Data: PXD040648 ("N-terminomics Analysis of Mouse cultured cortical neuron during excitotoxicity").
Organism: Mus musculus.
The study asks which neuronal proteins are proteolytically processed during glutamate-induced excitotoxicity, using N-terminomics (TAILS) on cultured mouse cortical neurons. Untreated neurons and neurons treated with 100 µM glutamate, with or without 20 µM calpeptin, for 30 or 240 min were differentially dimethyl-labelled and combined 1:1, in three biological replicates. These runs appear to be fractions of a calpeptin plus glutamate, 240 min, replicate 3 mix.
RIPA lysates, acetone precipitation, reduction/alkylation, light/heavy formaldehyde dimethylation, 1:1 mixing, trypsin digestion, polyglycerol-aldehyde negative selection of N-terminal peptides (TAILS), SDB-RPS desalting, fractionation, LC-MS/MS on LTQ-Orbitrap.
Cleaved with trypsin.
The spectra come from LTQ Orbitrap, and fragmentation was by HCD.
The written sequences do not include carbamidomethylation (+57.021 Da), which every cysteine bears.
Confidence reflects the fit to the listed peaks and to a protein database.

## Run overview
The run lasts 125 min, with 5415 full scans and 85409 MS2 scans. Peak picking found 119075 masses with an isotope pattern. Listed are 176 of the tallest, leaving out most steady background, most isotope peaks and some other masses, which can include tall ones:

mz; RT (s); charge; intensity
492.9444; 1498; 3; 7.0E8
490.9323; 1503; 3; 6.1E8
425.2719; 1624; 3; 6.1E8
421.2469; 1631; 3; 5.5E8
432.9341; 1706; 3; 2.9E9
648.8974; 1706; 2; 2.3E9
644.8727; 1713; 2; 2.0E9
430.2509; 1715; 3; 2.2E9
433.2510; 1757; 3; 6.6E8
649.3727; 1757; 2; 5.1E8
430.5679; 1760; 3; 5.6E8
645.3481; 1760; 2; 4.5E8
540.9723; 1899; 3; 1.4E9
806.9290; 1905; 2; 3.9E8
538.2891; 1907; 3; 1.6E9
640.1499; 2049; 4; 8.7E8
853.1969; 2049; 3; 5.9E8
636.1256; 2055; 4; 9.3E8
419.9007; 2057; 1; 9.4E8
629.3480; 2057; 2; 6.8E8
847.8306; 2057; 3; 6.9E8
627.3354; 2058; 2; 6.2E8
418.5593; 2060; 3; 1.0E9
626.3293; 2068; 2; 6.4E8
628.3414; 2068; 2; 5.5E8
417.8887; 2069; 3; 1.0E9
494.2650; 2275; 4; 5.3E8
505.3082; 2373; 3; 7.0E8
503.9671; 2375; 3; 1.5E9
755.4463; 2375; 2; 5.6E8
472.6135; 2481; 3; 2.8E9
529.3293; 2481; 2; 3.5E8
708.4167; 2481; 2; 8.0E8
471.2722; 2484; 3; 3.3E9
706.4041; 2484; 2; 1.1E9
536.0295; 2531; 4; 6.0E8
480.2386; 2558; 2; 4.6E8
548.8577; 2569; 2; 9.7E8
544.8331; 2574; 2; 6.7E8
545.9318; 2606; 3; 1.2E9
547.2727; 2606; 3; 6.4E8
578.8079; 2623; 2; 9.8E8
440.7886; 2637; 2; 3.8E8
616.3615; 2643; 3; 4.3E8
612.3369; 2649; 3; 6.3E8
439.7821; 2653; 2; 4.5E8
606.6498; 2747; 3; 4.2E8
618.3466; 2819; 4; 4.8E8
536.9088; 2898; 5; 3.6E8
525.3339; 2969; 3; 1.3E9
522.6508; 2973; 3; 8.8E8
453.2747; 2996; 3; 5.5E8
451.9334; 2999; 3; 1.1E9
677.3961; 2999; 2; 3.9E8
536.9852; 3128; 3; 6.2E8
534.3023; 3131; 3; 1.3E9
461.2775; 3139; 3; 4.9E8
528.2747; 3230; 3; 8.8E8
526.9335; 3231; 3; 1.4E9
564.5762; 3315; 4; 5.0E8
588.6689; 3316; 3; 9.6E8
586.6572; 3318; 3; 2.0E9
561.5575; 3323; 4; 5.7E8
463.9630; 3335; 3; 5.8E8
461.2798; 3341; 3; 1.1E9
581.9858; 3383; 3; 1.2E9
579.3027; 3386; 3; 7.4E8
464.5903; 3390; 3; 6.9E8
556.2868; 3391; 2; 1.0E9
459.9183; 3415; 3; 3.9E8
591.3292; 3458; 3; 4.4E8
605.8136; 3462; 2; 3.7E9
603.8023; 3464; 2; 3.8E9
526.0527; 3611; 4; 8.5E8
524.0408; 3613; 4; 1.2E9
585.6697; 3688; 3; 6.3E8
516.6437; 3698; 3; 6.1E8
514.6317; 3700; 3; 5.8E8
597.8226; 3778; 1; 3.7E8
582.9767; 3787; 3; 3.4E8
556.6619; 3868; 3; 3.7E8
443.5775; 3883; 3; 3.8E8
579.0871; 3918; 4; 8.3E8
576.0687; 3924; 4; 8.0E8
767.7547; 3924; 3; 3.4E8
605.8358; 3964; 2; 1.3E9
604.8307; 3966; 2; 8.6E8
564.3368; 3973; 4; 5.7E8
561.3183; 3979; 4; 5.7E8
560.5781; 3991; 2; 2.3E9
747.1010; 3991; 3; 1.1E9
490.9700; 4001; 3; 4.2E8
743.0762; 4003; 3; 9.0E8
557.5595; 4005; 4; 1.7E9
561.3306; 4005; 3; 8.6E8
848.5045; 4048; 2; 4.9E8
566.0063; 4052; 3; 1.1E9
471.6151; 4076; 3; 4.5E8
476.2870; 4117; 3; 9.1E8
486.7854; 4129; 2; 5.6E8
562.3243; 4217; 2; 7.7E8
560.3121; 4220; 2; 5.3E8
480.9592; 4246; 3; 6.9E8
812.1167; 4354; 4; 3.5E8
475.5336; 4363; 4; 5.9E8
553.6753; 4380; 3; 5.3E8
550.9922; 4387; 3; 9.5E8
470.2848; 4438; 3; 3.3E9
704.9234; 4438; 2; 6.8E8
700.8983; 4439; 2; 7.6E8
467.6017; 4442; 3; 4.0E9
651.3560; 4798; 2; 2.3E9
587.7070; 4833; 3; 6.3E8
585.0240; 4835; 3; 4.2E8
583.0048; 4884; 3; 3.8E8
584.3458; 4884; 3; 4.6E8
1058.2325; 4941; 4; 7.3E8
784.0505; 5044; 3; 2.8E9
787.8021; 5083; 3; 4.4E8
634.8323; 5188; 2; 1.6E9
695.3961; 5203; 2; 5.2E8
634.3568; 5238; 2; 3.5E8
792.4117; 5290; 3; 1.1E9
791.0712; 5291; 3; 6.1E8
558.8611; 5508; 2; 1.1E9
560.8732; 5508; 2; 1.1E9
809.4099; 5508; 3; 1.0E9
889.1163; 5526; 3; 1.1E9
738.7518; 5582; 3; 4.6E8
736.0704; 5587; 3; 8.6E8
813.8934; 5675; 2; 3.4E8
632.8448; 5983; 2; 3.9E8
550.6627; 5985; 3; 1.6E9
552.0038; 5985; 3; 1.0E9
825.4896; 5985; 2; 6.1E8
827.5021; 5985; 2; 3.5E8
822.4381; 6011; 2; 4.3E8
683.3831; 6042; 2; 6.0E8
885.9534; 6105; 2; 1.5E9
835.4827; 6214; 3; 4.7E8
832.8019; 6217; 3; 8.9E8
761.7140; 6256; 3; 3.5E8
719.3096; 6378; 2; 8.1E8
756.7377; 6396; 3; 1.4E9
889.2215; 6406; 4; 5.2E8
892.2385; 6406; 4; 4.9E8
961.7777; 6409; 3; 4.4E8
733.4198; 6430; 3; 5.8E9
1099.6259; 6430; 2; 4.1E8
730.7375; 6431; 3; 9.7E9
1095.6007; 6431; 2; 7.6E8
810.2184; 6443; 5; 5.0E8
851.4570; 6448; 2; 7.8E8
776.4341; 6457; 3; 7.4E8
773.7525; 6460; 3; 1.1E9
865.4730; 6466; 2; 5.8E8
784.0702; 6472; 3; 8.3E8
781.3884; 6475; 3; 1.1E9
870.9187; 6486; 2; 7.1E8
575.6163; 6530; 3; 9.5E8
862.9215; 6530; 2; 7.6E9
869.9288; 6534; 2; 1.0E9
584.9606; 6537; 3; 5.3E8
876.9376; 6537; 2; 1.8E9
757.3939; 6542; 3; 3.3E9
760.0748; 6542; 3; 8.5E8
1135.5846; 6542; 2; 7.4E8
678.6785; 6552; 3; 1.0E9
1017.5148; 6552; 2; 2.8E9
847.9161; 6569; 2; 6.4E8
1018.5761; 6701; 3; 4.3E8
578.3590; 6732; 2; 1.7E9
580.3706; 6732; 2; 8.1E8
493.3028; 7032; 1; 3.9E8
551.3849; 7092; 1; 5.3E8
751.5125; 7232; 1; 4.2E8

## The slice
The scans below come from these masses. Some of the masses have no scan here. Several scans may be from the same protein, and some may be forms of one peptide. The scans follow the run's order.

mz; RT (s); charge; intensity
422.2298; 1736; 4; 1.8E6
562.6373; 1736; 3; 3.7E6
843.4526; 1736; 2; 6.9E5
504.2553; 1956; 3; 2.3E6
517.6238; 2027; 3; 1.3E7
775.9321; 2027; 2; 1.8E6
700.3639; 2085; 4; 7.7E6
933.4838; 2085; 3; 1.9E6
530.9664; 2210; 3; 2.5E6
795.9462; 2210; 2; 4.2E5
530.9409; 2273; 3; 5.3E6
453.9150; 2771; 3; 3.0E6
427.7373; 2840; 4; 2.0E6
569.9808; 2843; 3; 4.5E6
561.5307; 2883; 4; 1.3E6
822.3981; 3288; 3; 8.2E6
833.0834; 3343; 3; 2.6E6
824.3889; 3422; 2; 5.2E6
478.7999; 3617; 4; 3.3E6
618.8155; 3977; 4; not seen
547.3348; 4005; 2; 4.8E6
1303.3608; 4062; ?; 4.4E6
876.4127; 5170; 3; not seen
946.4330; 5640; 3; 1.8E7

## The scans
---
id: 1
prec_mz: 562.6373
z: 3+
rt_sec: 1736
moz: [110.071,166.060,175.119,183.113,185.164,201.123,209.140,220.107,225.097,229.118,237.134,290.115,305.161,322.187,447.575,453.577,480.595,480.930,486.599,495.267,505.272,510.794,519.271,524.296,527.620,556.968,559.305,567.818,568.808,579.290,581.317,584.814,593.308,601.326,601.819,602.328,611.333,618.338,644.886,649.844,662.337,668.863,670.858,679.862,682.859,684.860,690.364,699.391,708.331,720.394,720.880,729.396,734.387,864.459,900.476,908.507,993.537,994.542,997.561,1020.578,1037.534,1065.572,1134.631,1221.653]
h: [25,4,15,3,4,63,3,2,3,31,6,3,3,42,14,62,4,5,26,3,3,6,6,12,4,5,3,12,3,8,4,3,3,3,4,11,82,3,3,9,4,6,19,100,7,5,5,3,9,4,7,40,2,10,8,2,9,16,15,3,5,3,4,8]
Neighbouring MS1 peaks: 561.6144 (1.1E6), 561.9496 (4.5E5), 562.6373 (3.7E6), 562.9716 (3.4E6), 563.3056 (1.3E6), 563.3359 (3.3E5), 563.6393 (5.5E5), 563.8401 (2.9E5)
Peak identities: y1 at 175.119; y2 at 322.187; y4 at 579.290; y5 at 708.331; y6 at 864.459; y7 at 1020.578; y7 2+ at 510.794; y8 at 1134.631; y8 2+ at 567.818; y9 at 1221.653; y9 2+ at 611.333; y10 2+ at 679.862; y10 3+ at 453.577; y11 2+ at 729.396; y11 3+ at 486.599; y12 3+ at 524.296; b2 at 229.118; b10 2+ at 618.338; b11 2+ at 682.859; y2-NH3 at 305.161; y8-NH3 2+ at 559.305; y9-H2O 2+ at 602.328; y10-H2O 2+ at 670.858; y11-H2O 2+ at 720.394; y11-NH3 2+ at 720.880; a2 at 201.123; prec-NH3 3+ at 556.968; int(VH-CO) at 209.140; int(HS) at 225.097; int(VH) at 237.134; int(HSNK[+28.0313]) at 495.267; immonium H at 110.071
Best hit: DLVHSNK[+28.0313]K[+28.0313]EQEFR (90%)
From: Thyroid hormone receptor-associated protein 3 (Thrap3, Q569Z6)

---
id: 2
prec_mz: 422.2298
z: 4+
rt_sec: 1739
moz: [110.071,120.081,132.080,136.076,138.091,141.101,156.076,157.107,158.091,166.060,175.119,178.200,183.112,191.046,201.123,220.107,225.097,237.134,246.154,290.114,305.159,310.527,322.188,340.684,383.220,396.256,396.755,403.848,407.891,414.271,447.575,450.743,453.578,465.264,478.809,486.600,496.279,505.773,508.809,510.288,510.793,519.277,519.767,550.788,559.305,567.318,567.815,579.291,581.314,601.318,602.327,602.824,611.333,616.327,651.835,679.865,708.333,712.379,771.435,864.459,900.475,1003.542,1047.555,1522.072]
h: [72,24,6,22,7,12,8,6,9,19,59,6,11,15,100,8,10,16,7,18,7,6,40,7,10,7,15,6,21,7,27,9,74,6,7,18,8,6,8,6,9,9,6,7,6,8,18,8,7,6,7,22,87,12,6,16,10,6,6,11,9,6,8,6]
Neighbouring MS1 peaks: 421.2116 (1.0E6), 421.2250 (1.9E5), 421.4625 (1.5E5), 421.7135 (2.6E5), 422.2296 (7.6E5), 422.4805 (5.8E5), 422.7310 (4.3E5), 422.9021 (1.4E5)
The same neutral mass as scan 1, in a different charge state and at about the same time. Shared peaks include scan 1's y5, y6, y7 2+, y8 2+, y9 2+, y10 2+, y10 3+ and y11 3+.
Peak identities: y1 at 175.119; y2 at 322.188; y4 at 579.291; y5 at 708.333; y6 at 864.459; y7 2+ at 510.793; y8 2+ at 567.815; y9 2+ at 611.333; y9 3+ at 407.891; y10 2+ at 679.865; y10 3+ at 453.578; y11 3+ at 486.600; y1-H2O at 157.107; y1-NH3 at 158.091; y2-NH3 at 305.159; y8-NH3 2+ at 559.305; y9-H2O 2+ at 602.327; y9-NH3 2+ at 602.824; a2 at 201.123; int(HS) at 225.097; int(VH) at 237.134; immonium H at 110.071; immonium F at 120.081
Best hit: DLVHSNK[+28.0313]K[+28.0313]EQEFR (90%)
From: Thyroid hormone receptor-associated protein 3 (Thrap3, Q569Z6)

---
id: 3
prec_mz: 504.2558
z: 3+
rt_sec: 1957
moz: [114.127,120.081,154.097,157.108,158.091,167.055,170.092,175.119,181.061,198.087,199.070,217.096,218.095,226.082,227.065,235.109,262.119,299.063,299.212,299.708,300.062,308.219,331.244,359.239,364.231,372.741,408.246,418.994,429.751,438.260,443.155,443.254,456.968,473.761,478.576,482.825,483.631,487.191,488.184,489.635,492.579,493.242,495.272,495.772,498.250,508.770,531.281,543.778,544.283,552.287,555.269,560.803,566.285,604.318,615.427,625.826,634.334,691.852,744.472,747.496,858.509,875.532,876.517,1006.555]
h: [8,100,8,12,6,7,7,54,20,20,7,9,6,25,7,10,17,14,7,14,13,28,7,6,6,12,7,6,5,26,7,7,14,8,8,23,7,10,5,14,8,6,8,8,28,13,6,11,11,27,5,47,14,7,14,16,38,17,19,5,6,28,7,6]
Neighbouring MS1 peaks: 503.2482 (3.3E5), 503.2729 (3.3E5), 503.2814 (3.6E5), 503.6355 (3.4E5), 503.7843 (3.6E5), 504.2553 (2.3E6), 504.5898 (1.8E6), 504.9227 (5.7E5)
Peak identities: y1 at 175.119; y2 at 331.244; y4 at 615.427; y4 2+ at 308.219; y5 at 744.472; y5 2+ at 372.741; y6 2+ at 438.260; y7 at 1006.555; y8 2+ at 560.803; y9 2+ at 634.334; y10 2+ at 691.852; y1-H2O at 157.108; y1-NH3 at 158.091; y4-NH3 2+ at 299.708; y5-NH3 2+ at 364.231; y6-NH3 2+ at 429.751; y7-NH3 2+ at 495.272; y8-NH3 2+ at 552.287; y9-NH3 2+ at 625.826; b2-H2O at 226.082; b2-NH3 at 227.065; b4-H2O at 487.191; prec-H2O 3+ at 498.250; int(FN) at 262.119; immonium F at 120.081; y7-NH3 2+ M+1 at 495.772
Best hit: QDFNMMEQK[+28.0313]K[+28.0313]R (90%)
From: Alpha-adducin (Add1, Q9QYC0)

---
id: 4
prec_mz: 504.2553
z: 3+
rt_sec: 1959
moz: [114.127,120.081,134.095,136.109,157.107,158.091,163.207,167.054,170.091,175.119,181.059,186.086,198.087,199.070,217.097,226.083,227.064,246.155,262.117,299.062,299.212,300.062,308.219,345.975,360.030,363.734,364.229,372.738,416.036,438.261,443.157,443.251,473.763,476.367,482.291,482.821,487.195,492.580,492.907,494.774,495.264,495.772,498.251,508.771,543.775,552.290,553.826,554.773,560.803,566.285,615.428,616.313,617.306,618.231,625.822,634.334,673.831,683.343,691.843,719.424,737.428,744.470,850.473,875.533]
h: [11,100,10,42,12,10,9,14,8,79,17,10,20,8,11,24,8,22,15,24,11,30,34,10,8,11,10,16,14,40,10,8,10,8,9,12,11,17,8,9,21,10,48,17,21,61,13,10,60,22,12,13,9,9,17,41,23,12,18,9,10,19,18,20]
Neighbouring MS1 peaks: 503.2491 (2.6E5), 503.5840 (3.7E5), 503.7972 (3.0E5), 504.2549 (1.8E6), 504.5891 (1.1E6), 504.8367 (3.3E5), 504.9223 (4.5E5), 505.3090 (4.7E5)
Same precursor as scan 3 and at about the same time. The peaks in common include scan 3's y4, y4 2+, y5, y5 2+, y6 2+, y8 2+, y9 2+ and y10 2+.
Peak identities: y1 at 175.119; y4 at 615.428; y4 2+ at 308.219; y5 at 744.470; y5 2+ at 372.738; y6 2+ at 438.261; y8 2+ at 560.803; y9 2+ at 634.334; y10 2+ at 691.843; y1-H2O at 157.107; y1-NH3 at 158.091; y5-H2O 2+ at 363.734; y5-NH3 2+ at 364.229; y7-H2O 2+ at 494.774; y7-NH3 2+ at 495.264; y8-NH3 2+ at 552.290; y9-NH3 2+ at 625.822; y10-NH3 2+ at 683.343; b2-H2O at 226.083; b2-NH3 at 227.064; b4-H2O at 487.195; b5-H2O at 618.231; prec-H2O 3+ at 498.251; int(FN) at 262.117; immonium F at 120.081
Best hit: QDFNMMEQK[+28.0313]K[+28.0313]R (90%)
From: Alpha-adducin (Add1, Q9QYC0)

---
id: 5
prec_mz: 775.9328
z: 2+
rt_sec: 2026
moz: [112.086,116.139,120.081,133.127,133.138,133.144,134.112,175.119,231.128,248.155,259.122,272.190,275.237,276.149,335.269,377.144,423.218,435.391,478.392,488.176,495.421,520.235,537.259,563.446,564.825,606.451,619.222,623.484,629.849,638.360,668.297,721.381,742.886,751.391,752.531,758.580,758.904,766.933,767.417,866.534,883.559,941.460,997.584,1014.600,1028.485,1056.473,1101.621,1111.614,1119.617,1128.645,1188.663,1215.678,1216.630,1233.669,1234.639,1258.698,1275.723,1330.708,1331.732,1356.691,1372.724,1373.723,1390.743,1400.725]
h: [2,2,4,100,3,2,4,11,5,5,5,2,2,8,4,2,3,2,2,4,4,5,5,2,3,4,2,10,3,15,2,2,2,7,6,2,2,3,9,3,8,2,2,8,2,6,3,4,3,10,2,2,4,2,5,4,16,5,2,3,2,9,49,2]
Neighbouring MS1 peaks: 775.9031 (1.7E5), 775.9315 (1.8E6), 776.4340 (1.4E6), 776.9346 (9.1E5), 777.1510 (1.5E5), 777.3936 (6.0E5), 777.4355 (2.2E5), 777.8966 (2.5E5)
Peak identities: y1 at 175.119; y2 at 335.269; y3 at 495.421; y4 at 623.484; y5 at 752.531; y6 at 883.559; y7 at 1014.600; y8 at 1128.645; y8 2+ at 564.825; y9 at 1275.723; y9 2+ at 638.360; y10 at 1390.743; b2 at 276.149; b3 at 423.218; b4 at 537.259; b5 at 668.297; y3-NH3 at 478.392; y4-NH3 at 606.451; y6-NH3 at 866.534; y7-NH3 at 997.584; y8-NH3 at 1111.614; y9-NH3 at 1258.698; y9-NH3 2+ at 629.849; y10-H2O at 1372.724; y10-NH3 at 1373.723; b2-NH3 at 259.122; b4-NH3 at 520.235; a1 at 133.127; a2 at 248.155; prec-H2O 2+ at 766.933; prec-NH3 2+ at 767.417; int(DFN) at 377.144; immonium R-NH3 at 112.086; immonium F at 120.081
Best hit: [+32.0564]-QDFNMMEQK[+32.0564]K[+32.0564]R (90%)
From: Alpha-adducin (Add1, Q9QYC0)

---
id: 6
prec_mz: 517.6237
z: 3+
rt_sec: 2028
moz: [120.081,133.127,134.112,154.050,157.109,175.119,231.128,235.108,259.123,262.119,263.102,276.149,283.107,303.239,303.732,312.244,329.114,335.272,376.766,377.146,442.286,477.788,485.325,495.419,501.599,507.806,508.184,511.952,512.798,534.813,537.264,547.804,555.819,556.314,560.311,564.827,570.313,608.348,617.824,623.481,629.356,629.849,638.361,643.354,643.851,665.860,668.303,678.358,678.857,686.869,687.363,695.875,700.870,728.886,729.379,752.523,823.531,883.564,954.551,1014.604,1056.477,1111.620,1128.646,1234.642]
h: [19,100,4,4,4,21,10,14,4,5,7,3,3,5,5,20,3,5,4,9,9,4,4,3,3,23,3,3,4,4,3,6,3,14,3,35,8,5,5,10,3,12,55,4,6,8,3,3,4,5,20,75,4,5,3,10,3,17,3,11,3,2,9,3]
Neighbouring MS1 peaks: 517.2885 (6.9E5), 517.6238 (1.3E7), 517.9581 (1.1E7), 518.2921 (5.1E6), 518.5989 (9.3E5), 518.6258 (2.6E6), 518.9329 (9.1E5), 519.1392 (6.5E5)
Same neutral mass as scan 5, at another charge and at about the same time. Recurring here: that scan's y3, y4, y5, y6, y7, y8, y8 2+ and y9 2+.
Peak identities: y1 at 175.119; y2 at 335.272; y3 at 495.419; y4 at 623.481; y4 2+ at 312.244; y5 at 752.523; y5 2+ at 376.766; y6 at 883.564; y6 2+ at 442.286; y7 at 1014.604; y7 2+ at 507.806; y8 at 1128.646; y8 2+ at 564.827; y9 2+ at 638.361; y10 2+ at 695.875; b2 at 276.149; b4 at 537.264; b5 at 668.303; y1-H2O at 157.109; y4-NH3 2+ at 303.732; y8-NH3 at 1111.620; y8-H2O 2+ at 555.819; y8-NH3 2+ at 556.314; y9-H2O 2+ at 629.356; y9-NH3 2+ at 629.849; y10-H2O 2+ at 686.869; y10-NH3 2+ at 687.363; b2-NH3 at 259.123; a1 at 133.127; prec-NH3 3+ at 511.952; int(DF-CO) at 235.108; int(FN) at 262.119; int(DF) at 263.102; int(DFN) at 377.146; int(DFNM) at 508.184; immonium F at 120.081
Best hit: [+32.0564]-QDFNMMEQK[+32.0564]K[+32.0564]R (90%)
From: Alpha-adducin (Add1, Q9QYC0)

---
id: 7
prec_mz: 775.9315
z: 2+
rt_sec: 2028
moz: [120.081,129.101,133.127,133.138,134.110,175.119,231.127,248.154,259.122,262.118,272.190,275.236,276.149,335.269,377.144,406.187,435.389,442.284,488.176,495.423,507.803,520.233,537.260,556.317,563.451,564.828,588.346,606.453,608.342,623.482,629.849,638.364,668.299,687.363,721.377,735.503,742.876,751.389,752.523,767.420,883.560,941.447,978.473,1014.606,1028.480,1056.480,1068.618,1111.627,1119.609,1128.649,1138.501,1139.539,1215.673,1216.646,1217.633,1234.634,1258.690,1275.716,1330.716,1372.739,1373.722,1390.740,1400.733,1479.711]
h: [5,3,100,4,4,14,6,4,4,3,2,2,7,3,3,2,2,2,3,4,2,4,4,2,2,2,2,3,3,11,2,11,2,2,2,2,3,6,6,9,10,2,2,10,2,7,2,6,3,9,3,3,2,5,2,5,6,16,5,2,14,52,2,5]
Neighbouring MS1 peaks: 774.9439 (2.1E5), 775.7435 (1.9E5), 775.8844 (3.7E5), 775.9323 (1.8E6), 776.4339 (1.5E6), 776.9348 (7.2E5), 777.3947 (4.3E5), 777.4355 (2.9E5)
The same neutral mass as scan 6, in a different charge state and at about the same time. Recurring here: scan 6's y5, y6, y6 2+, y7, y7 2+, y8, y8 2+ and y9 2+.
Peak identities: y1 at 175.119; y2 at 335.269; y3 at 495.423; y4 at 623.482; y5 at 752.523; y6 at 883.560; y6 2+ at 442.284; y7 at 1014.606; y7 2+ at 507.803; y8 at 1128.649; y8 2+ at 564.828; y9 at 1275.716; y9 2+ at 638.364; y10 at 1390.740; b2 at 276.149; b4 at 537.260; b5 at 668.299; y4-NH3 at 606.453; y5-NH3 at 735.503; y8-NH3 at 1111.627; y8-NH3 2+ at 556.317; y9-NH3 at 1258.690; y9-NH3 2+ at 629.849; y10-H2O at 1372.739; y10-NH3 at 1373.722; y10-NH3 2+ at 687.363; b2-NH3 at 259.122; b3-NH3 at 406.187; b4-NH3 at 520.233; a1 at 133.127; a2 at 248.154; prec-NH3 2+ at 767.420; int(FN) at 262.118; int(DFN) at 377.144; immonium F at 120.081
Best hit: [+32.0564]-QDFNMMEQK[+32.0564]K[+32.0564]R (90%)
From: Alpha-adducin (Add1, Q9QYC0)

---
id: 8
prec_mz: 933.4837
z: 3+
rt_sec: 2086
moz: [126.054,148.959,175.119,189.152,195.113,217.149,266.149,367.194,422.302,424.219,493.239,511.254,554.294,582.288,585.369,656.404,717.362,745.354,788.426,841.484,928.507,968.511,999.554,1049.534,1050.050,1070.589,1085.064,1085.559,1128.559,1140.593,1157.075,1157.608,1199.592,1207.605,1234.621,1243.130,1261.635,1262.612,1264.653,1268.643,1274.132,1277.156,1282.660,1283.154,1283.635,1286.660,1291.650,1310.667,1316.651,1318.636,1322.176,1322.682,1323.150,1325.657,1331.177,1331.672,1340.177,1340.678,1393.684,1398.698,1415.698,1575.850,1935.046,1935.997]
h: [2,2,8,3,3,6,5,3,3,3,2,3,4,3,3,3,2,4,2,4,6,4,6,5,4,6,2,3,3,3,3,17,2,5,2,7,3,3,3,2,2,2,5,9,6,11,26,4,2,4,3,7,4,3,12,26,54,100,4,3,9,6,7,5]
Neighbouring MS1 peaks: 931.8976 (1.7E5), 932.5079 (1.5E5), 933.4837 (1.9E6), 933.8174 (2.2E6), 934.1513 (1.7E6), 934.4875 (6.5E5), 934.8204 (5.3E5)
Peak identities: y1 at 175.119; y3 at 422.302; y4 at 585.369; y5 at 656.404; y8 at 841.484; y9 at 928.507; y10 at 999.554; y11 at 1070.589; y12 at 1157.608; y13 at 1286.660; y14 at 1415.698; y15 at 1575.850; y15 2+ at 788.426; y20 2+ at 1049.534; y21 2+ at 1085.064; y22 2+ at 1128.559; y23 2+ at 1157.075; y24 2+ at 1207.605; y25 2+ at 1243.130; y26 2+ at 1291.650; y27 2+ at 1340.177; b2 at 217.149; y12-NH3 at 1140.593; y13-H2O at 1268.643; y14-NH3 at 1398.698; y25-NH3 2+ at 1234.621; y26-H2O 2+ at 1282.660; y26-NH3 2+ at 1283.154; y27-H2O 2+ at 1331.177; y27-NH3 2+ at 1331.672; a2 at 189.152; int(PP) at 195.113; int(PPA) at 266.149; int(PPAT) at 367.194; int(PPATG) at 424.219; int(PPATGS) at 511.254; y21 2+ M+1 at 1085.559; y27 2+ M+1 at 1340.678
Best hit: [+32.0564]-SPPATGSAYGSSQK[+32.0564]EESAASGGAAYSK[+32.0564]R (90%)
From: Thyroid hormone receptor-associated protein 3 (Thrap3, Q569Z6)

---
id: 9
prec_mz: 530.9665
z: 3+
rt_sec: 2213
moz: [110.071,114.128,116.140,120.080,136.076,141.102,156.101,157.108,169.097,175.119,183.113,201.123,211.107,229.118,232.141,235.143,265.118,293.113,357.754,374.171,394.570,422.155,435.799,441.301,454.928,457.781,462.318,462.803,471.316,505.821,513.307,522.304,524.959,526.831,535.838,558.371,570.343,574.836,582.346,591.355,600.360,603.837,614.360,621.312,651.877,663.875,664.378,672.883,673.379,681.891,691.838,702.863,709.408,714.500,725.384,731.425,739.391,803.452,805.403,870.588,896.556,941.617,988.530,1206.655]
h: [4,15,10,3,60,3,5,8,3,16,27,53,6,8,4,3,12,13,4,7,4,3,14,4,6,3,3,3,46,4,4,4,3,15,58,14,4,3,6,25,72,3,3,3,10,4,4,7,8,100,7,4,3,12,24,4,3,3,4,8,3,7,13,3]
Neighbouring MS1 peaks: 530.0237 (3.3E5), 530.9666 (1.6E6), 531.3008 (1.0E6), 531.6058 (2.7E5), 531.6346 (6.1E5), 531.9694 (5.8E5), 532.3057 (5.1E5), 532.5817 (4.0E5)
Peak identities: y1 at 175.119; y2 at 232.141; y5 at 558.371; y6 at 714.500; y6 2+ at 357.754; y8 at 870.588; y8 2+ at 435.799; y9 2+ at 471.316; y10 2+ at 535.838; y11 2+ at 600.360; y12 2+ at 681.891; y12 3+ at 454.928; y13 2+ at 731.425; b2 at 229.118; y1-H2O at 157.108; y9-NH3 2+ at 462.803; y10-H2O 2+ at 526.831; y11-H2O 2+ at 591.355; y12-H2O 2+ at 672.883; y12-NH3 2+ at 673.379; b2-H2O at 211.107; b3-H2O at 374.171; a2 at 201.123; prec-H2O 3+ at 524.959; int(YE-CO) at 265.118; int(YE) at 293.113; int(YEE) at 422.155; immonium Y at 136.076
Best hit: EVYEEAGVK[+28.0313]GK[+28.0313]LGR (90%)
From: Diphosphoinositol polyphosphate phosphohydrolase 3-alpha (Nudt10, P0C027) (or a close relative)

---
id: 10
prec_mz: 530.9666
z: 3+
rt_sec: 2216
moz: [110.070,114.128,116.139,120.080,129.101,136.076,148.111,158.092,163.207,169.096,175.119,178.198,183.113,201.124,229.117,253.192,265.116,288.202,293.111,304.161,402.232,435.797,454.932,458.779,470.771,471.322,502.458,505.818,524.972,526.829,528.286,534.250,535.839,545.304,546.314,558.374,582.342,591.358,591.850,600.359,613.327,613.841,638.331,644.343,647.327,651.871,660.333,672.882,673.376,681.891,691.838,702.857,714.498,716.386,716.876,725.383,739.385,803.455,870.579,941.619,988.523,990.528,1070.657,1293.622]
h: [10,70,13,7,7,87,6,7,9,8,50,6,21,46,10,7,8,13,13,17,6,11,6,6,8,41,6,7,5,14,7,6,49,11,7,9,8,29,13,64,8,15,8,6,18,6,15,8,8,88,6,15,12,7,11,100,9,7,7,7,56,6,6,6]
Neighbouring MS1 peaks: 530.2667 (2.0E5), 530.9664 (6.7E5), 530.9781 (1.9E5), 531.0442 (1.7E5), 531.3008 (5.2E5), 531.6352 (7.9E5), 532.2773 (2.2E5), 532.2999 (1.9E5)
Same precursor as scan 9 and at about the same time. The peaks in common include that scan's y6, y8, y8 2+, y9 2+, y10 2+, y11 2+, y12 2+ and y12 3+.
Peak identities: y1 at 175.119; y5 at 558.374; y6 at 714.498; y8 at 870.579; y8 2+ at 435.797; y9 at 941.619; y9 2+ at 471.322; y10 at 1070.657; y10 2+ at 535.839; y11 2+ at 600.359; y12 2+ at 681.891; y12 3+ at 454.932; b2 at 229.117; y1-NH3 at 158.092; y10-H2O 2+ at 526.829; y11-H2O 2+ at 591.358; y11-NH3 2+ at 591.850; y12-H2O 2+ at 672.882; y12-NH3 2+ at 673.376; a2 at 201.124; prec-H2O 3+ at 524.972; int(YE-CO) at 265.116; int(YE) at 293.111; immonium Y at 136.076
Best hit: EVYEEAGVK[+28.0313]GK[+28.0313]LGR (90%)
From: Diphosphoinositol polyphosphate phosphohydrolase 3-alpha (Nudt10, P0C027) (or a close relative)

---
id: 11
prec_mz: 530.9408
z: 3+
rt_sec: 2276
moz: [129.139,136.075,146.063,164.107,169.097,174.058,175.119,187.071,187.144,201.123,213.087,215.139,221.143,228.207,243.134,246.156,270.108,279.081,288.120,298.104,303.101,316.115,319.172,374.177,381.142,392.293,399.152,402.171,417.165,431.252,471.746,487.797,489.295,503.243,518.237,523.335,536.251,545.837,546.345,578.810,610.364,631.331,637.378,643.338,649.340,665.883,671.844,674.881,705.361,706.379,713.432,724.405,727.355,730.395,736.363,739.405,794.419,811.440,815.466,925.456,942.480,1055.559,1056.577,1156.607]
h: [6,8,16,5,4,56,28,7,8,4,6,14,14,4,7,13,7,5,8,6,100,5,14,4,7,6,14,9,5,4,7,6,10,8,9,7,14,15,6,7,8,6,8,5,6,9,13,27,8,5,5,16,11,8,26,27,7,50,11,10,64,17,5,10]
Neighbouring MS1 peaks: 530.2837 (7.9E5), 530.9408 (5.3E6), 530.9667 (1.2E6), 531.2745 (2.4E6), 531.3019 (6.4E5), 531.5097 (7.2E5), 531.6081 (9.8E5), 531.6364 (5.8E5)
Peak identities: y1 at 175.119; y3 at 392.293; y4 at 523.335; y5 at 637.378; y6 at 724.405; y7 at 811.440; y8 at 942.480; y8 2+ at 471.746; y9 at 1055.559; y10 at 1156.607; y10 2+ at 578.810; y11 2+ at 643.338; y12 2+ at 671.844; y13 2+ at 736.363; b5 at 536.251; b6 at 649.340; y7-NH3 at 794.419; y8-NH3 at 925.456; y13-H2O 2+ at 727.355; b5-H2O at 518.237; b6-H2O at 631.331; a2 at 221.143; int(EG) at 187.071; int(TI-CO) at 187.144; int(TI) at 215.139; int(GET-H2O) at 270.108; int(GET) at 288.120; int(EGE-H2O) at 298.104; int(EGE) at 316.115; int(EGET) at 417.165
Best hit: [+32.0564]-SEGETIMSSNMGK[+32.0564]R (90%)
From: Coatomer subunit delta (Arcn1, Q5XJY5)

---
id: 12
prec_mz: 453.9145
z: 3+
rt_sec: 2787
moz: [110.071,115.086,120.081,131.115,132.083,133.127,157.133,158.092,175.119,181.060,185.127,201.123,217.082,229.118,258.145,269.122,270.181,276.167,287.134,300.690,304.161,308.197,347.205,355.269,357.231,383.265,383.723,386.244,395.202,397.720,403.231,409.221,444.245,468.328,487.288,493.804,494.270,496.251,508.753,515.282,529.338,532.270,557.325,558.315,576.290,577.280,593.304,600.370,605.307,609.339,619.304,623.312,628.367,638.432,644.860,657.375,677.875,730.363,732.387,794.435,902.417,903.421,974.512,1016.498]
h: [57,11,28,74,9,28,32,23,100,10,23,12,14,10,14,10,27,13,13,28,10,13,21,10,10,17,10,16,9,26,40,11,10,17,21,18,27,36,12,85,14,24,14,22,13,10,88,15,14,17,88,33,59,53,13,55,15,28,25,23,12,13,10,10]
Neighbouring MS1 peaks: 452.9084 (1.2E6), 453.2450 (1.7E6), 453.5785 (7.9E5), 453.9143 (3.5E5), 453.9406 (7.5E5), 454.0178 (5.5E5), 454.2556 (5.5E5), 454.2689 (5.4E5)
Peak identities: y1 at 175.119; y3 at 409.221; y4 at 496.251; y5 at 593.304; y6 at 730.363; y8 at 902.417; y1-NH3 at 158.092; a1 at 133.127; immonium H at 110.071; immonium F at 120.081; y8 M+1 at 903.421
Best hit: [+32.0564]-QAILGDHPSSFR (75%); else PLGIELSGPSSFR (15%)
The fragments do not clearly separate these candidates.
From: Heterogeneous nuclear ribonucleoprotein L-like (Hnrnpll, Q921F4), if the peptide is right

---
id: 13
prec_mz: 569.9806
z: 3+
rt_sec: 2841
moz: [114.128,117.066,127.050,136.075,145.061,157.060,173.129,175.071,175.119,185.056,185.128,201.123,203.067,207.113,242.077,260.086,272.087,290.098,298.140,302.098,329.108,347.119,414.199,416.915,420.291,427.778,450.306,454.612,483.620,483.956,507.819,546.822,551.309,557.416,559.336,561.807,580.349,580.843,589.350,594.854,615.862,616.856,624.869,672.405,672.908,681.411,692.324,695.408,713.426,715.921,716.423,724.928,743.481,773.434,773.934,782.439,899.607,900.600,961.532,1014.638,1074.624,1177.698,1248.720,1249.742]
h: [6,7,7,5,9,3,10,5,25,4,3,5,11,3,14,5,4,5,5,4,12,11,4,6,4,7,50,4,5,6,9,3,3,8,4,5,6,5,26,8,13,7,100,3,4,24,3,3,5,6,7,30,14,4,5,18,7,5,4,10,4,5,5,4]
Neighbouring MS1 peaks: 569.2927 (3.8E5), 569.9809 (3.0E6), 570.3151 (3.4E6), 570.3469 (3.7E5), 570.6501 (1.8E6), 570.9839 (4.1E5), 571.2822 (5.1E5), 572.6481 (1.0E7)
Peak identities: y1 at 175.119; y4 at 557.416; y6 at 743.481; y7 at 899.607; y7 2+ at 450.306; y8 at 1014.638; y8 2+ at 507.819; y9 at 1177.698; y9 2+ at 589.350; y10 at 1248.720; y10 2+ at 624.869; y11 2+ at 681.411; y12 2+ at 724.928; y12 3+ at 483.620; y13 2+ at 782.439; b2 at 145.061; b3 at 260.086; b4 at 347.119; y9-H2O 2+ at 580.349; y9-NH3 2+ at 580.843; y10-H2O 2+ at 615.862; y11-H2O 2+ at 672.405; y12-H2O 2+ at 715.921; y13-H2O 2+ at 773.434; y13-NH3 2+ at 773.934; b2-H2O at 127.050; b3-H2O at 242.077; b4-H2O at 329.108; a2 at 117.066; int(SI-CO) at 173.129; int(SD-CO) at 175.071; int(SD-H2O) at 185.056; int(IA) at 185.128; int(SI) at 201.123; int(SD) at 203.067; int(SDS-H2O) at 272.087; int(SDS) at 290.098; immonium Y at 136.075; y12 3+ M+1 at 483.956; y11-H2O 2+ M+1 at 672.908; y12-H2O 2+ M+1 at 716.423
Best hit: GSDSIAYDK[+28.0313]GEK[+28.0313]LLR (90%)
From: Alpha-adducin (Add1, Q9QYC0)

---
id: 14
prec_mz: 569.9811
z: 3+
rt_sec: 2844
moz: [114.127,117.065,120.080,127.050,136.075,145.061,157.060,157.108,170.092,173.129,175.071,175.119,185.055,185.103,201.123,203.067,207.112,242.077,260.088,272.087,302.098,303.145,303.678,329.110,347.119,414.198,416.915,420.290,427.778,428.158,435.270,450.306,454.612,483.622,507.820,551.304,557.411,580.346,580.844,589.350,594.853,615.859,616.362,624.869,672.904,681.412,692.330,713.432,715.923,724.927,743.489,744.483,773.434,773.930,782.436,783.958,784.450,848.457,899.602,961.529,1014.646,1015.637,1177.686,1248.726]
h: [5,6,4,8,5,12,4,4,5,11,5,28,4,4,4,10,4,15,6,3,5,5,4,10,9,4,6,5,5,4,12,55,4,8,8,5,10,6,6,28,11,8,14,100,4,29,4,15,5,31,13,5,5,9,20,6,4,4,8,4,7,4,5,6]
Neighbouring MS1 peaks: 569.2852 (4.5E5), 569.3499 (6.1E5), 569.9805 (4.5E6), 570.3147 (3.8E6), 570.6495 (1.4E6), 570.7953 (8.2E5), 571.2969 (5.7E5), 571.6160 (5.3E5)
The same precursor as scan 13 and at about the same time. Recurring here: that scan's y9, y9 2+, y10, y10 2+, y11 2+, y12 2+, y12 3+ and y13 2+.
Peak identities: y1 at 175.119; y4 at 557.411; y7 at 899.602; y7 2+ at 450.306; y8 2+ at 507.820; y9 at 1177.686; y9 2+ at 589.350; y10 at 1248.726; y10 2+ at 624.869; y11 2+ at 681.412; y12 2+ at 724.927; y12 3+ at 483.622; y13 2+ at 782.436; b2 at 145.061; b3 at 260.088; b4 at 347.119; y1-H2O at 157.108; y9-H2O 2+ at 580.346; y10-H2O 2+ at 615.859; y10-NH3 2+ at 616.362; y11-NH3 2+ at 672.904; y12-H2O 2+ at 715.923; y13-H2O 2+ at 773.434; y13-NH3 2+ at 773.930; b2-H2O at 127.050; b3-H2O at 242.077; b4-H2O at 329.110; a2 at 117.065; int(SI-CO) at 173.129; int(SD-CO) at 175.071; int(SD-H2O) at 185.055; int(SI) at 201.123; int(SD) at 203.067; immonium Y at 136.075; y9-H2O 2+ M+1 at 580.844
Best hit: GSDSIAYDK[+28.0313]GEK[+28.0313]LLR (90%)
From: Alpha-adducin (Add1, Q9QYC0)

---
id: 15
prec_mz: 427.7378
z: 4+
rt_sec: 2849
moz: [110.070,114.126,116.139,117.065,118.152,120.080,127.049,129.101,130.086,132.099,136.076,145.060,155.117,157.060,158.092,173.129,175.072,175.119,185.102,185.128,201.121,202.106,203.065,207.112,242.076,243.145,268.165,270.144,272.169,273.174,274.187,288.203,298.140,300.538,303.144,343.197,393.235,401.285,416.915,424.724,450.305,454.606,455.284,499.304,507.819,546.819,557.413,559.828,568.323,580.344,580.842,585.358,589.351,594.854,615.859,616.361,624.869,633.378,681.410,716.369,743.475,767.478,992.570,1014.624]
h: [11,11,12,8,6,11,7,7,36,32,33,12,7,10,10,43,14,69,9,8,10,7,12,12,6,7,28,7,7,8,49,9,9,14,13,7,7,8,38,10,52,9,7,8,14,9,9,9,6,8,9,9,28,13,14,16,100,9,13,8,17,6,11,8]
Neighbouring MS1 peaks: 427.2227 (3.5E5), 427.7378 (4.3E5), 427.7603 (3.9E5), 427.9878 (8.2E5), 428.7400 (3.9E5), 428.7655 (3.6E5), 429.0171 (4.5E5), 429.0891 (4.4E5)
Same neutral mass as scan 14, in a different charge state and at about the same time. The peaks in common include that scan's b2, y1, y4, y7 2+, y8 2+, y9 2+, y10 2+ and y11 2+.
Peak identities: y1 at 175.119; y2 at 288.203; y3 at 401.285; y4 at 557.413; y6 at 743.475; y7 2+ at 450.305; y7 3+ at 300.538; y8 at 1014.624; y8 2+ at 507.819; y9 2+ at 589.351; y9 3+ at 393.235; y10 2+ at 624.869; y10 3+ at 416.915; y11 2+ at 681.410; y11 3+ at 454.606; b2 at 145.060; y1-NH3 at 158.092; y8-NH3 2+ at 499.304; y9-H2O 2+ at 580.344; y9-NH3 2+ at 580.842; y10-H2O 2+ at 615.859; y10-NH3 2+ at 616.361; b2-H2O at 127.049; b3-H2O at 242.076; a2 at 117.065; int(SI-CO) at 173.129; int(SD-CO) at 175.072; int(IA) at 185.128; int(SI) at 201.121; int(SD) at 203.065; int(K[+28.0313]GE) at 343.197; immonium Y at 136.076
Best hit: GSDSIAYDK[+28.0313]GEK[+28.0313]LLR (90%)
From: Alpha-adducin (Add1, Q9QYC0)

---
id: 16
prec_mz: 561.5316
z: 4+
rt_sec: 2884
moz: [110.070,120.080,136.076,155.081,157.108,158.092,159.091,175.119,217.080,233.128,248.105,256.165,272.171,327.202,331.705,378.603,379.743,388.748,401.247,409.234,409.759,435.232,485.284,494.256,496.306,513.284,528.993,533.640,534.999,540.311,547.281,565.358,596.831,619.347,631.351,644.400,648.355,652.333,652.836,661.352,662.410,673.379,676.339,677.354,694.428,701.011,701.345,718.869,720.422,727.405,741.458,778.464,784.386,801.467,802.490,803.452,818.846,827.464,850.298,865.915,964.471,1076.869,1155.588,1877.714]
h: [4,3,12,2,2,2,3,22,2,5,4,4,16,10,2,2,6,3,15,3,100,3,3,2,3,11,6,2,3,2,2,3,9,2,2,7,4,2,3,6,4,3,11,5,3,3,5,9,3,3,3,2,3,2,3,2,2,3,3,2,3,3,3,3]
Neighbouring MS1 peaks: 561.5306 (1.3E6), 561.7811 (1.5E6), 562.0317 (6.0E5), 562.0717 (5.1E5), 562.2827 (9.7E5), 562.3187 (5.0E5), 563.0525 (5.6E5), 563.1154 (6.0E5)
Peak identities: y1 at 175.119; y3 at 409.234; y4 at 565.358; y6 2+ at 409.759; y10 2+ at 596.831; y11 2+ at 661.352; y12 2+ at 718.869; y13 2+ at 784.386; y14 2+ at 865.915; b2 at 256.165; b3 at 327.202; b4 at 513.284; b5 at 676.339; y1-H2O at 157.108; y1-NH3 at 158.092; y6-NH3 2+ at 401.247; y11-NH3 2+ at 652.836; a4 at 485.284; a5 at 648.355; int(PRK[+28.0313]PH) at 644.400; immonium H at 110.070; immonium Y at 136.076; immonium W at 159.091
Best hit: [+28.0313]-VQAWYMDESTADPRK[+28.0313]PHR (90%)
From: Acireductone dioxygenase (Adi1, Q99JT9)

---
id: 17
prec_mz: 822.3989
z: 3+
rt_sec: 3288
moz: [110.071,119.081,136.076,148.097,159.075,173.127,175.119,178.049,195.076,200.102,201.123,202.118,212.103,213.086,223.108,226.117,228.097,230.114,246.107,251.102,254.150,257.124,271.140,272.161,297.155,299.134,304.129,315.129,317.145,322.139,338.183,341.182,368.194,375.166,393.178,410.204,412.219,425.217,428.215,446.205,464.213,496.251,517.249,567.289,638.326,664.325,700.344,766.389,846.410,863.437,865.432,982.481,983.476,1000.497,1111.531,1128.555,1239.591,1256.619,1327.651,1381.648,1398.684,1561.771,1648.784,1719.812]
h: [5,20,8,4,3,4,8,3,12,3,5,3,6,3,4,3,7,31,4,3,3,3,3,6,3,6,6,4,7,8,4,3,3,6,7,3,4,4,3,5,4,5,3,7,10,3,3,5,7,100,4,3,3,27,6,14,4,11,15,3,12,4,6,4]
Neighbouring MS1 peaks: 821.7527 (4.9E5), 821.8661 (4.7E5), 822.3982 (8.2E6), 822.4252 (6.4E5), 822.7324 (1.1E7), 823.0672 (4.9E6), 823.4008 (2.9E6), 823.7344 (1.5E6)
Peak identities: y1 at 175.119; y2 at 338.183; y3 at 425.217; y4 at 496.251; y5 at 567.289; y6 at 638.326; y7 at 766.389; y8 at 863.437; y9 at 1000.497; y10 at 1128.555; y11 at 1256.619; y12 at 1327.651; y12 2+ at 664.325; y13 at 1398.684; y15 at 1648.784; y16 at 1719.812; b2 at 230.114; b3 at 317.145; y8-NH3 at 846.410; y9-H2O at 982.481; y9-NH3 at 983.476; y10-NH3 at 1111.531; y11-NH3 at 1239.591; b2-H2O at 212.103; b2-NH3 at 213.086; b3-H2O at 299.134; a2 at 202.118; int(SA) at 159.075; int(SL-CO) at 173.127; int(AQ) at 200.102; int(SL) at 201.123; int(SY-CO) at 223.108; int(PQ) at 226.117; int(SSA-H2O) at 228.097; int(SSA) at 246.107; int(SY) at 251.102; int(ASL-H2O) at 254.150; int(QQ) at 257.124; int(AAQ) at 271.140; int(ASL) at 272.161; int(PQA) at 297.155; int(ASY-H2O) at 304.129; int(ASY) at 322.139; int(PQAA) at 368.194; int(AASY) at 393.178; immonium H at 110.071; immonium Y at 136.076
Best hit: TQSSASLAASYAAQQHPQAAASYR (99%)
From: RNA-binding protein 14 (Rbm14, Q8C2Q3)

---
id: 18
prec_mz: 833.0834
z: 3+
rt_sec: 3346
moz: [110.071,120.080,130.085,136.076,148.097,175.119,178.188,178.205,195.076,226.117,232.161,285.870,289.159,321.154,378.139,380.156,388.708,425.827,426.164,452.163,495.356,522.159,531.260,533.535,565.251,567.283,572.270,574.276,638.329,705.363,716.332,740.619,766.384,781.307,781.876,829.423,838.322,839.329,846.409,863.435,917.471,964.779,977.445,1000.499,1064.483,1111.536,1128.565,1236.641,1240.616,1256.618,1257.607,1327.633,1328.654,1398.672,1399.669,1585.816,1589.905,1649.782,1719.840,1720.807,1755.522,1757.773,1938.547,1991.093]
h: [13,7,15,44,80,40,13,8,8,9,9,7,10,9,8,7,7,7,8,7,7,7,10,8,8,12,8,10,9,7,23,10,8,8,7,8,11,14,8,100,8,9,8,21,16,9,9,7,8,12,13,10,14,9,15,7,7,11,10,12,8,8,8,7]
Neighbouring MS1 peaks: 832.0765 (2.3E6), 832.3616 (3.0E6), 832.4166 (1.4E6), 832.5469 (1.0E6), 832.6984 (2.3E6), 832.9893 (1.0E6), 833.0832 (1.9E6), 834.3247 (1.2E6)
Peak identities: y1 at 175.119; y5 at 567.283; y6 at 638.329; y7 at 766.384; y8 at 863.435; y9 at 1000.499; y10 at 1128.565; y11 at 1256.618; y12 at 1327.633; y13 at 1398.672; y16 at 1719.840; y2-NH3 at 321.154; y8-NH3 at 846.409; y10-NH3 at 1111.536; immonium H at 110.071; immonium Y at 136.076; y13 M+1 at 1399.669
Best hit: [+32.0564]-TQSSASLAASYAAQQHPQAAASYR (40%)
From: RNA-binding protein 14 (Rbm14, Q8C2Q3), if the peptide is right

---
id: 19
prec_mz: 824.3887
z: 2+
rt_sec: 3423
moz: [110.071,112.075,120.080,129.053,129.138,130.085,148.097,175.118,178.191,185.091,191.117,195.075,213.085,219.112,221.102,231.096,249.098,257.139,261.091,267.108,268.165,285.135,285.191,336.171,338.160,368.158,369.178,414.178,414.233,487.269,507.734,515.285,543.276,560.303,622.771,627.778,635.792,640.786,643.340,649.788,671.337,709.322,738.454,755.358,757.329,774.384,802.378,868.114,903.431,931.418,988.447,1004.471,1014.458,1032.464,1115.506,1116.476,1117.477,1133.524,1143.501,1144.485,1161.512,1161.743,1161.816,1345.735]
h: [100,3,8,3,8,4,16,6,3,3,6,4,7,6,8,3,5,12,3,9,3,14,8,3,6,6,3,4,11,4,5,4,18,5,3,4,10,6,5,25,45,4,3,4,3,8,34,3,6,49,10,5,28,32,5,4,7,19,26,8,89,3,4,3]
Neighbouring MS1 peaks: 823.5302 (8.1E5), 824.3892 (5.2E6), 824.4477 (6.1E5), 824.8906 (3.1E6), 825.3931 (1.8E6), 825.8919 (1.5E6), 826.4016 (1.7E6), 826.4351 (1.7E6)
Peak identities: y4 at 487.269; b2 at 285.191; b3 at 414.233; b4 at 543.276; b5 at 671.337; b6 at 802.378; b7 at 931.418; b8 at 1032.464; b9 at 1161.512; b10 2+ at 649.788; b2-NH3 at 268.165; b8-H2O at 1014.458; b8-H2O 2+ at 507.734; b9-H2O at 1143.501; b9-NH3 at 1144.485; b10-H2O 2+ at 640.786; a1 at 129.138; a4 at 515.285; a5 at 643.340; a6 at 774.384; a8 at 1004.471; int(FA-CO) at 191.117; int(ET-H2O) at 213.085; int(FA) at 219.112; int(ET) at 231.096; int(EH-H2O) at 249.098; int(HF-CO) at 257.139; int(ME) at 261.091; int(EH) at 267.108; int(HF) at 285.135; int(TEH) at 368.158; int(EHF) at 414.178; immonium H at 110.071; immonium F at 120.080
Best hit: [+28.0313]-KQEEQMETEHFAL (75%); else K[+28.0313]QEEQMETEHFAL (10%)
Same sequence; the site is what is uncertain.
From: PC4 and SFRS1-interacting protein (Psip1, A2BI12)

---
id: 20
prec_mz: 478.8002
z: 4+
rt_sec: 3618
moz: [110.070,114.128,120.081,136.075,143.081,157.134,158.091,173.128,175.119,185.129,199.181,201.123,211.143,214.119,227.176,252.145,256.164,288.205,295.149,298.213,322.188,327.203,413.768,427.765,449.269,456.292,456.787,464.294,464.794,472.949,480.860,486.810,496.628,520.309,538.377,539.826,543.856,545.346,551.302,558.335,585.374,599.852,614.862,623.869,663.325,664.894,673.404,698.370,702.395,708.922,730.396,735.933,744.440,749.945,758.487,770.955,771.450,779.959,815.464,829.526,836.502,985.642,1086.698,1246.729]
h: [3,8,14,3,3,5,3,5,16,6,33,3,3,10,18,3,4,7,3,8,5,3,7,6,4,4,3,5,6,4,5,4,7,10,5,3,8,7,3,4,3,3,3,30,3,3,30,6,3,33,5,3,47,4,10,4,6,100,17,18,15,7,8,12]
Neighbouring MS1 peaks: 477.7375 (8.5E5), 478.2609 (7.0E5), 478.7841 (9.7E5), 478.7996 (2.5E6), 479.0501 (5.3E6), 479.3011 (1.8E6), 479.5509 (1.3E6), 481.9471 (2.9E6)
Peak identities: y1 at 175.119; y5 at 545.346; y7 at 758.487; y8 at 829.526; y10 at 1086.698; y10 2+ at 543.856; y11 at 1246.729; y11 2+ at 623.869; y12 2+ at 673.404; y12 3+ at 449.269; y13 2+ at 708.922; y13 3+ at 472.949; y14 2+ at 744.440; y14 3+ at 496.628; y15 2+ at 779.959; y15 3+ at 520.309; y16 2+ at 836.502; y1-NH3 at 158.091; y4-H2O at 456.292; y11-H2O 2+ at 614.862; y12-NH3 2+ at 664.894; y14-NH3 2+ at 735.933; y15-H2O 2+ at 770.955; y15-NH3 2+ at 771.450; int(AA) at 143.081; int(LA-CO) at 157.134; int(LA) at 185.129; int(LL-CO) at 199.181; int(AAA) at 214.119; int(LL) at 227.176; int(LAA) at 256.164; int(LLA) at 298.213; int(LAAA) at 327.203
Best hit: [+28.0313]-VLLAAAVCTK[+28.0313]AGK[+28.0313]AIVSR (90%)
From: Coatomer subunit delta (Arcn1, Q5XJY5)

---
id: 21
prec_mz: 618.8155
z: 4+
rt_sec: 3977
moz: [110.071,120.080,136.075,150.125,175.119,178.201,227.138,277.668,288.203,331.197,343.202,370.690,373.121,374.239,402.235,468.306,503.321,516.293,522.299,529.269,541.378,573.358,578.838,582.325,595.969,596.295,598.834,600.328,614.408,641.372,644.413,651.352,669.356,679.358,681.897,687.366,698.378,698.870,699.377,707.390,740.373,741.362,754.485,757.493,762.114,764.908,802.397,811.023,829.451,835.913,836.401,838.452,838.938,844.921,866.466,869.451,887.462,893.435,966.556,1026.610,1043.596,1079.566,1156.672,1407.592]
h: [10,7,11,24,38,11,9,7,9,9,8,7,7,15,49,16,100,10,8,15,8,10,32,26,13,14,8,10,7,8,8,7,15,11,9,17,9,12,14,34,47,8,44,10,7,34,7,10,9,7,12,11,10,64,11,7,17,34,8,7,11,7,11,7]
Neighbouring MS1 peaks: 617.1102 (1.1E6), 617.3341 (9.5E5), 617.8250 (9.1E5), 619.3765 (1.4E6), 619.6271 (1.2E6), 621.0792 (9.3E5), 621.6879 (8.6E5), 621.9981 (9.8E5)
Peak identities: y1 at 175.119; y2 at 288.203; y4 at 516.293; y7 at 887.462; y8 at 1043.596; y8 2+ at 522.299; y9 at 1156.672; y9 2+ at 578.838; y11 2+ at 707.390; y12 2+ at 764.908; y13 2+ at 844.921; y14 2+ at 893.435; y14 3+ at 595.969; b3 at 331.197; b4 at 402.235; b6 at 600.328; b7 at 687.366; b14 3+ at 529.269; y7-H2O at 869.451; y11-H2O 2+ at 698.378; y11-NH3 2+ at 698.870; y13-H2O 2+ at 835.913; y13-NH3 2+ at 836.401; b2-NH3 at 227.138; b6-H2O at 582.325; b7-H2O at 669.356; a4 at 374.239; int(PCD) at 373.121; y11-NH3 2+ M+1 at 699.377
Best hit: SK[+28.0313]SAPTSPCDQELK[+28.0313]ELENNIR (85%)
From: Protein kinase C epsilon type (Prkce, P16054)

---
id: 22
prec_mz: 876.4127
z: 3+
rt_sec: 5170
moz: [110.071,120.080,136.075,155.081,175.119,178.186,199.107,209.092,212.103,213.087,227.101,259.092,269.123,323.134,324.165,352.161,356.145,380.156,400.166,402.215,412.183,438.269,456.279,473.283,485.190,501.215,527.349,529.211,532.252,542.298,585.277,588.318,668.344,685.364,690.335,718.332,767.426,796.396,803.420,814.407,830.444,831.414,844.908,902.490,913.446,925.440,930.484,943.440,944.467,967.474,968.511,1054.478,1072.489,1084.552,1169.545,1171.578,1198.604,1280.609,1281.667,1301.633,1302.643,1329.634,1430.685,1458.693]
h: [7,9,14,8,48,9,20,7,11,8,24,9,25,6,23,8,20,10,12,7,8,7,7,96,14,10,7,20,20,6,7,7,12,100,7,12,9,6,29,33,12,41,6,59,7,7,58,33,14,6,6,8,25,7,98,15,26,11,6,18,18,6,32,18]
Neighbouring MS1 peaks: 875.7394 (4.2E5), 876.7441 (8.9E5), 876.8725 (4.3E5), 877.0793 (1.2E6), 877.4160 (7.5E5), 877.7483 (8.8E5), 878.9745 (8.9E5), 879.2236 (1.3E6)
Peak identities: y1 at 175.119; y5 at 473.283; y6 at 588.318; y7 at 685.364; y8 at 814.407; y9 at 943.440; y10 at 1072.489; y11 at 1169.545; y11 2+ at 585.277; b4 at 532.252; b5 at 718.332; b6 at 831.414; b7 at 930.484; b9 at 1084.552; b11 at 1198.604; b12 at 1329.634; b13 at 1458.693; y7-NH3 at 668.344; y8-H2O at 796.396; y9-H2O at 925.440; y10-H2O at 1054.478; a5 at 690.335; a6 at 803.420; a7 at 902.490; a13 at 1430.685; int(PG) at 155.081; int(EP-CO) at 199.107; int(EP-H2O) at 209.092; int(PGG) at 212.103; int(PD) at 213.087; int(EP) at 227.101; int(EE) at 259.092; int(PGGG) at 269.123; int(EPE) at 356.145; int(PGGGM) at 400.166; int(PDGAA) at 412.183; int(EPEE) at 485.190; int(PGGGME) at 529.211; int(PDRWIV) at 767.426; immonium Y at 136.075
Best hit: YPDRWIVPGGGMEPEEEPDGAAVR (99%)
From: Diphosphoinositol polyphosphate phosphohydrolase 3-alpha (Nudt10, P0C027)

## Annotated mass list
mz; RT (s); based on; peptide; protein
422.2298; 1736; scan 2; DLVHSNK[+28.0313]K[+28.0313]EQEFR; Thrap3
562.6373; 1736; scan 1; DLVHSNK[+28.0313]K[+28.0313]EQEFR; Thrap3
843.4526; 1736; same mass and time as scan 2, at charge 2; DLVHSNK[+28.0313]K[+28.0313]EQEFR; Thrap3
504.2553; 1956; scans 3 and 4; QDFNMMEQK[+28.0313]K[+28.0313]R; Add1
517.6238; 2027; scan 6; [+32.0564]-QDFNMMEQK[+32.0564]K[+32.0564]R; Add1
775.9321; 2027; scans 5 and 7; [+32.0564]-QDFNMMEQK[+32.0564]K[+32.0564]R; Add1
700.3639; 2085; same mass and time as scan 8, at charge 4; [+32.0564]-SPPATGSAYGSSQK[+32.0564]EESAASGGAAYSK[+32.0564]R; Thrap3
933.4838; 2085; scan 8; [+32.0564]-SPPATGSAYGSSQK[+32.0564]EESAASGGAAYSK[+32.0564]R; Thrap3
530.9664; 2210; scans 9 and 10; EVYEEAGVK[+28.0313]GK[+28.0313]LGR; Nudt10 (or a close relative)
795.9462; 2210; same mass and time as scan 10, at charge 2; EVYEEAGVK[+28.0313]GK[+28.0313]LGR; Nudt10 (or a close relative)
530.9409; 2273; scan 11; [+32.0564]-SEGETIMSSNMGK[+32.0564]R; Arcn1
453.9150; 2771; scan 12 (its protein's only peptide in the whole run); [+32.0564]-QAILGDHPSSFR (uncertain); Hnrnpll, if the peptide is right (rests on one peptide)
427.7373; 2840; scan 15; GSDSIAYDK[+28.0313]GEK[+28.0313]LLR; Add1
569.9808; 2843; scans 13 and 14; GSDSIAYDK[+28.0313]GEK[+28.0313]LLR; Add1
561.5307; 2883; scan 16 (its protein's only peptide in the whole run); [+28.0313]-VQAWYMDESTADPRK[+28.0313]PHR; Adi1 (rests on one peptide)
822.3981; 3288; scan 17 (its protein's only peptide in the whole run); TQSSASLAASYAAQQHPQAAASYR; Rbm14 (rests on one peptide)
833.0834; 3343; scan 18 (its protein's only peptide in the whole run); [+32.0564]-TQSSASLAASYAAQQHPQAAASYR (only a guess); Rbm14, if the peptide is right (rests on one peptide)
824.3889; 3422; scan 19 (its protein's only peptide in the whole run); [+28.0313]-KQEEQMETEHFAL (site uncertain); Psip1 (rests on one peptide)
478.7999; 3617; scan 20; [+28.0313]-VLLAAAVCTK[+28.0313]AGK[+28.0313]AIVSR; Arcn1
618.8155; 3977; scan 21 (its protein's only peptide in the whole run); SK[+28.0313]SAPTSPCDQELK[+28.0313]ELENNIR; Prkce (rests on one peptide)
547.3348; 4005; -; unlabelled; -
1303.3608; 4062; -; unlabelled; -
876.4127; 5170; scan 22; YPDRWIVPGGGMEPEEEPDGAAVR; Nudt10
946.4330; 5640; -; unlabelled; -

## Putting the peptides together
- Scans 1, 2 and 8: 2 peptides of Thyroid hormone receptor-associated protein 3 (Thrap3, Q569Z6). These scans cover residues 320-347 and 593-605 of its 951 residues.
- Scans 3, 4, 5, 6, 7, 13, 14 and 15: 2 peptides of Alpha-adducin (Add1, Q9QYC0). These scans cover residues 47-57 and 132-146 of its 735 residues.
- Scans 9, 10 and 22: 2 peptides of Diphosphoinositol polyphosphate phosphohydrolase 3-alpha (Nudt10, P0C027). These scans cover residues 41-78 of its 164 residues. 1 of the peptides could also come from a close relative.
- Scans 11 and 20: 2 peptides of Coatomer subunit delta (Arcn1, Q5XJY5). These scans cover residues 2-19 and 244-257 of its 511 residues.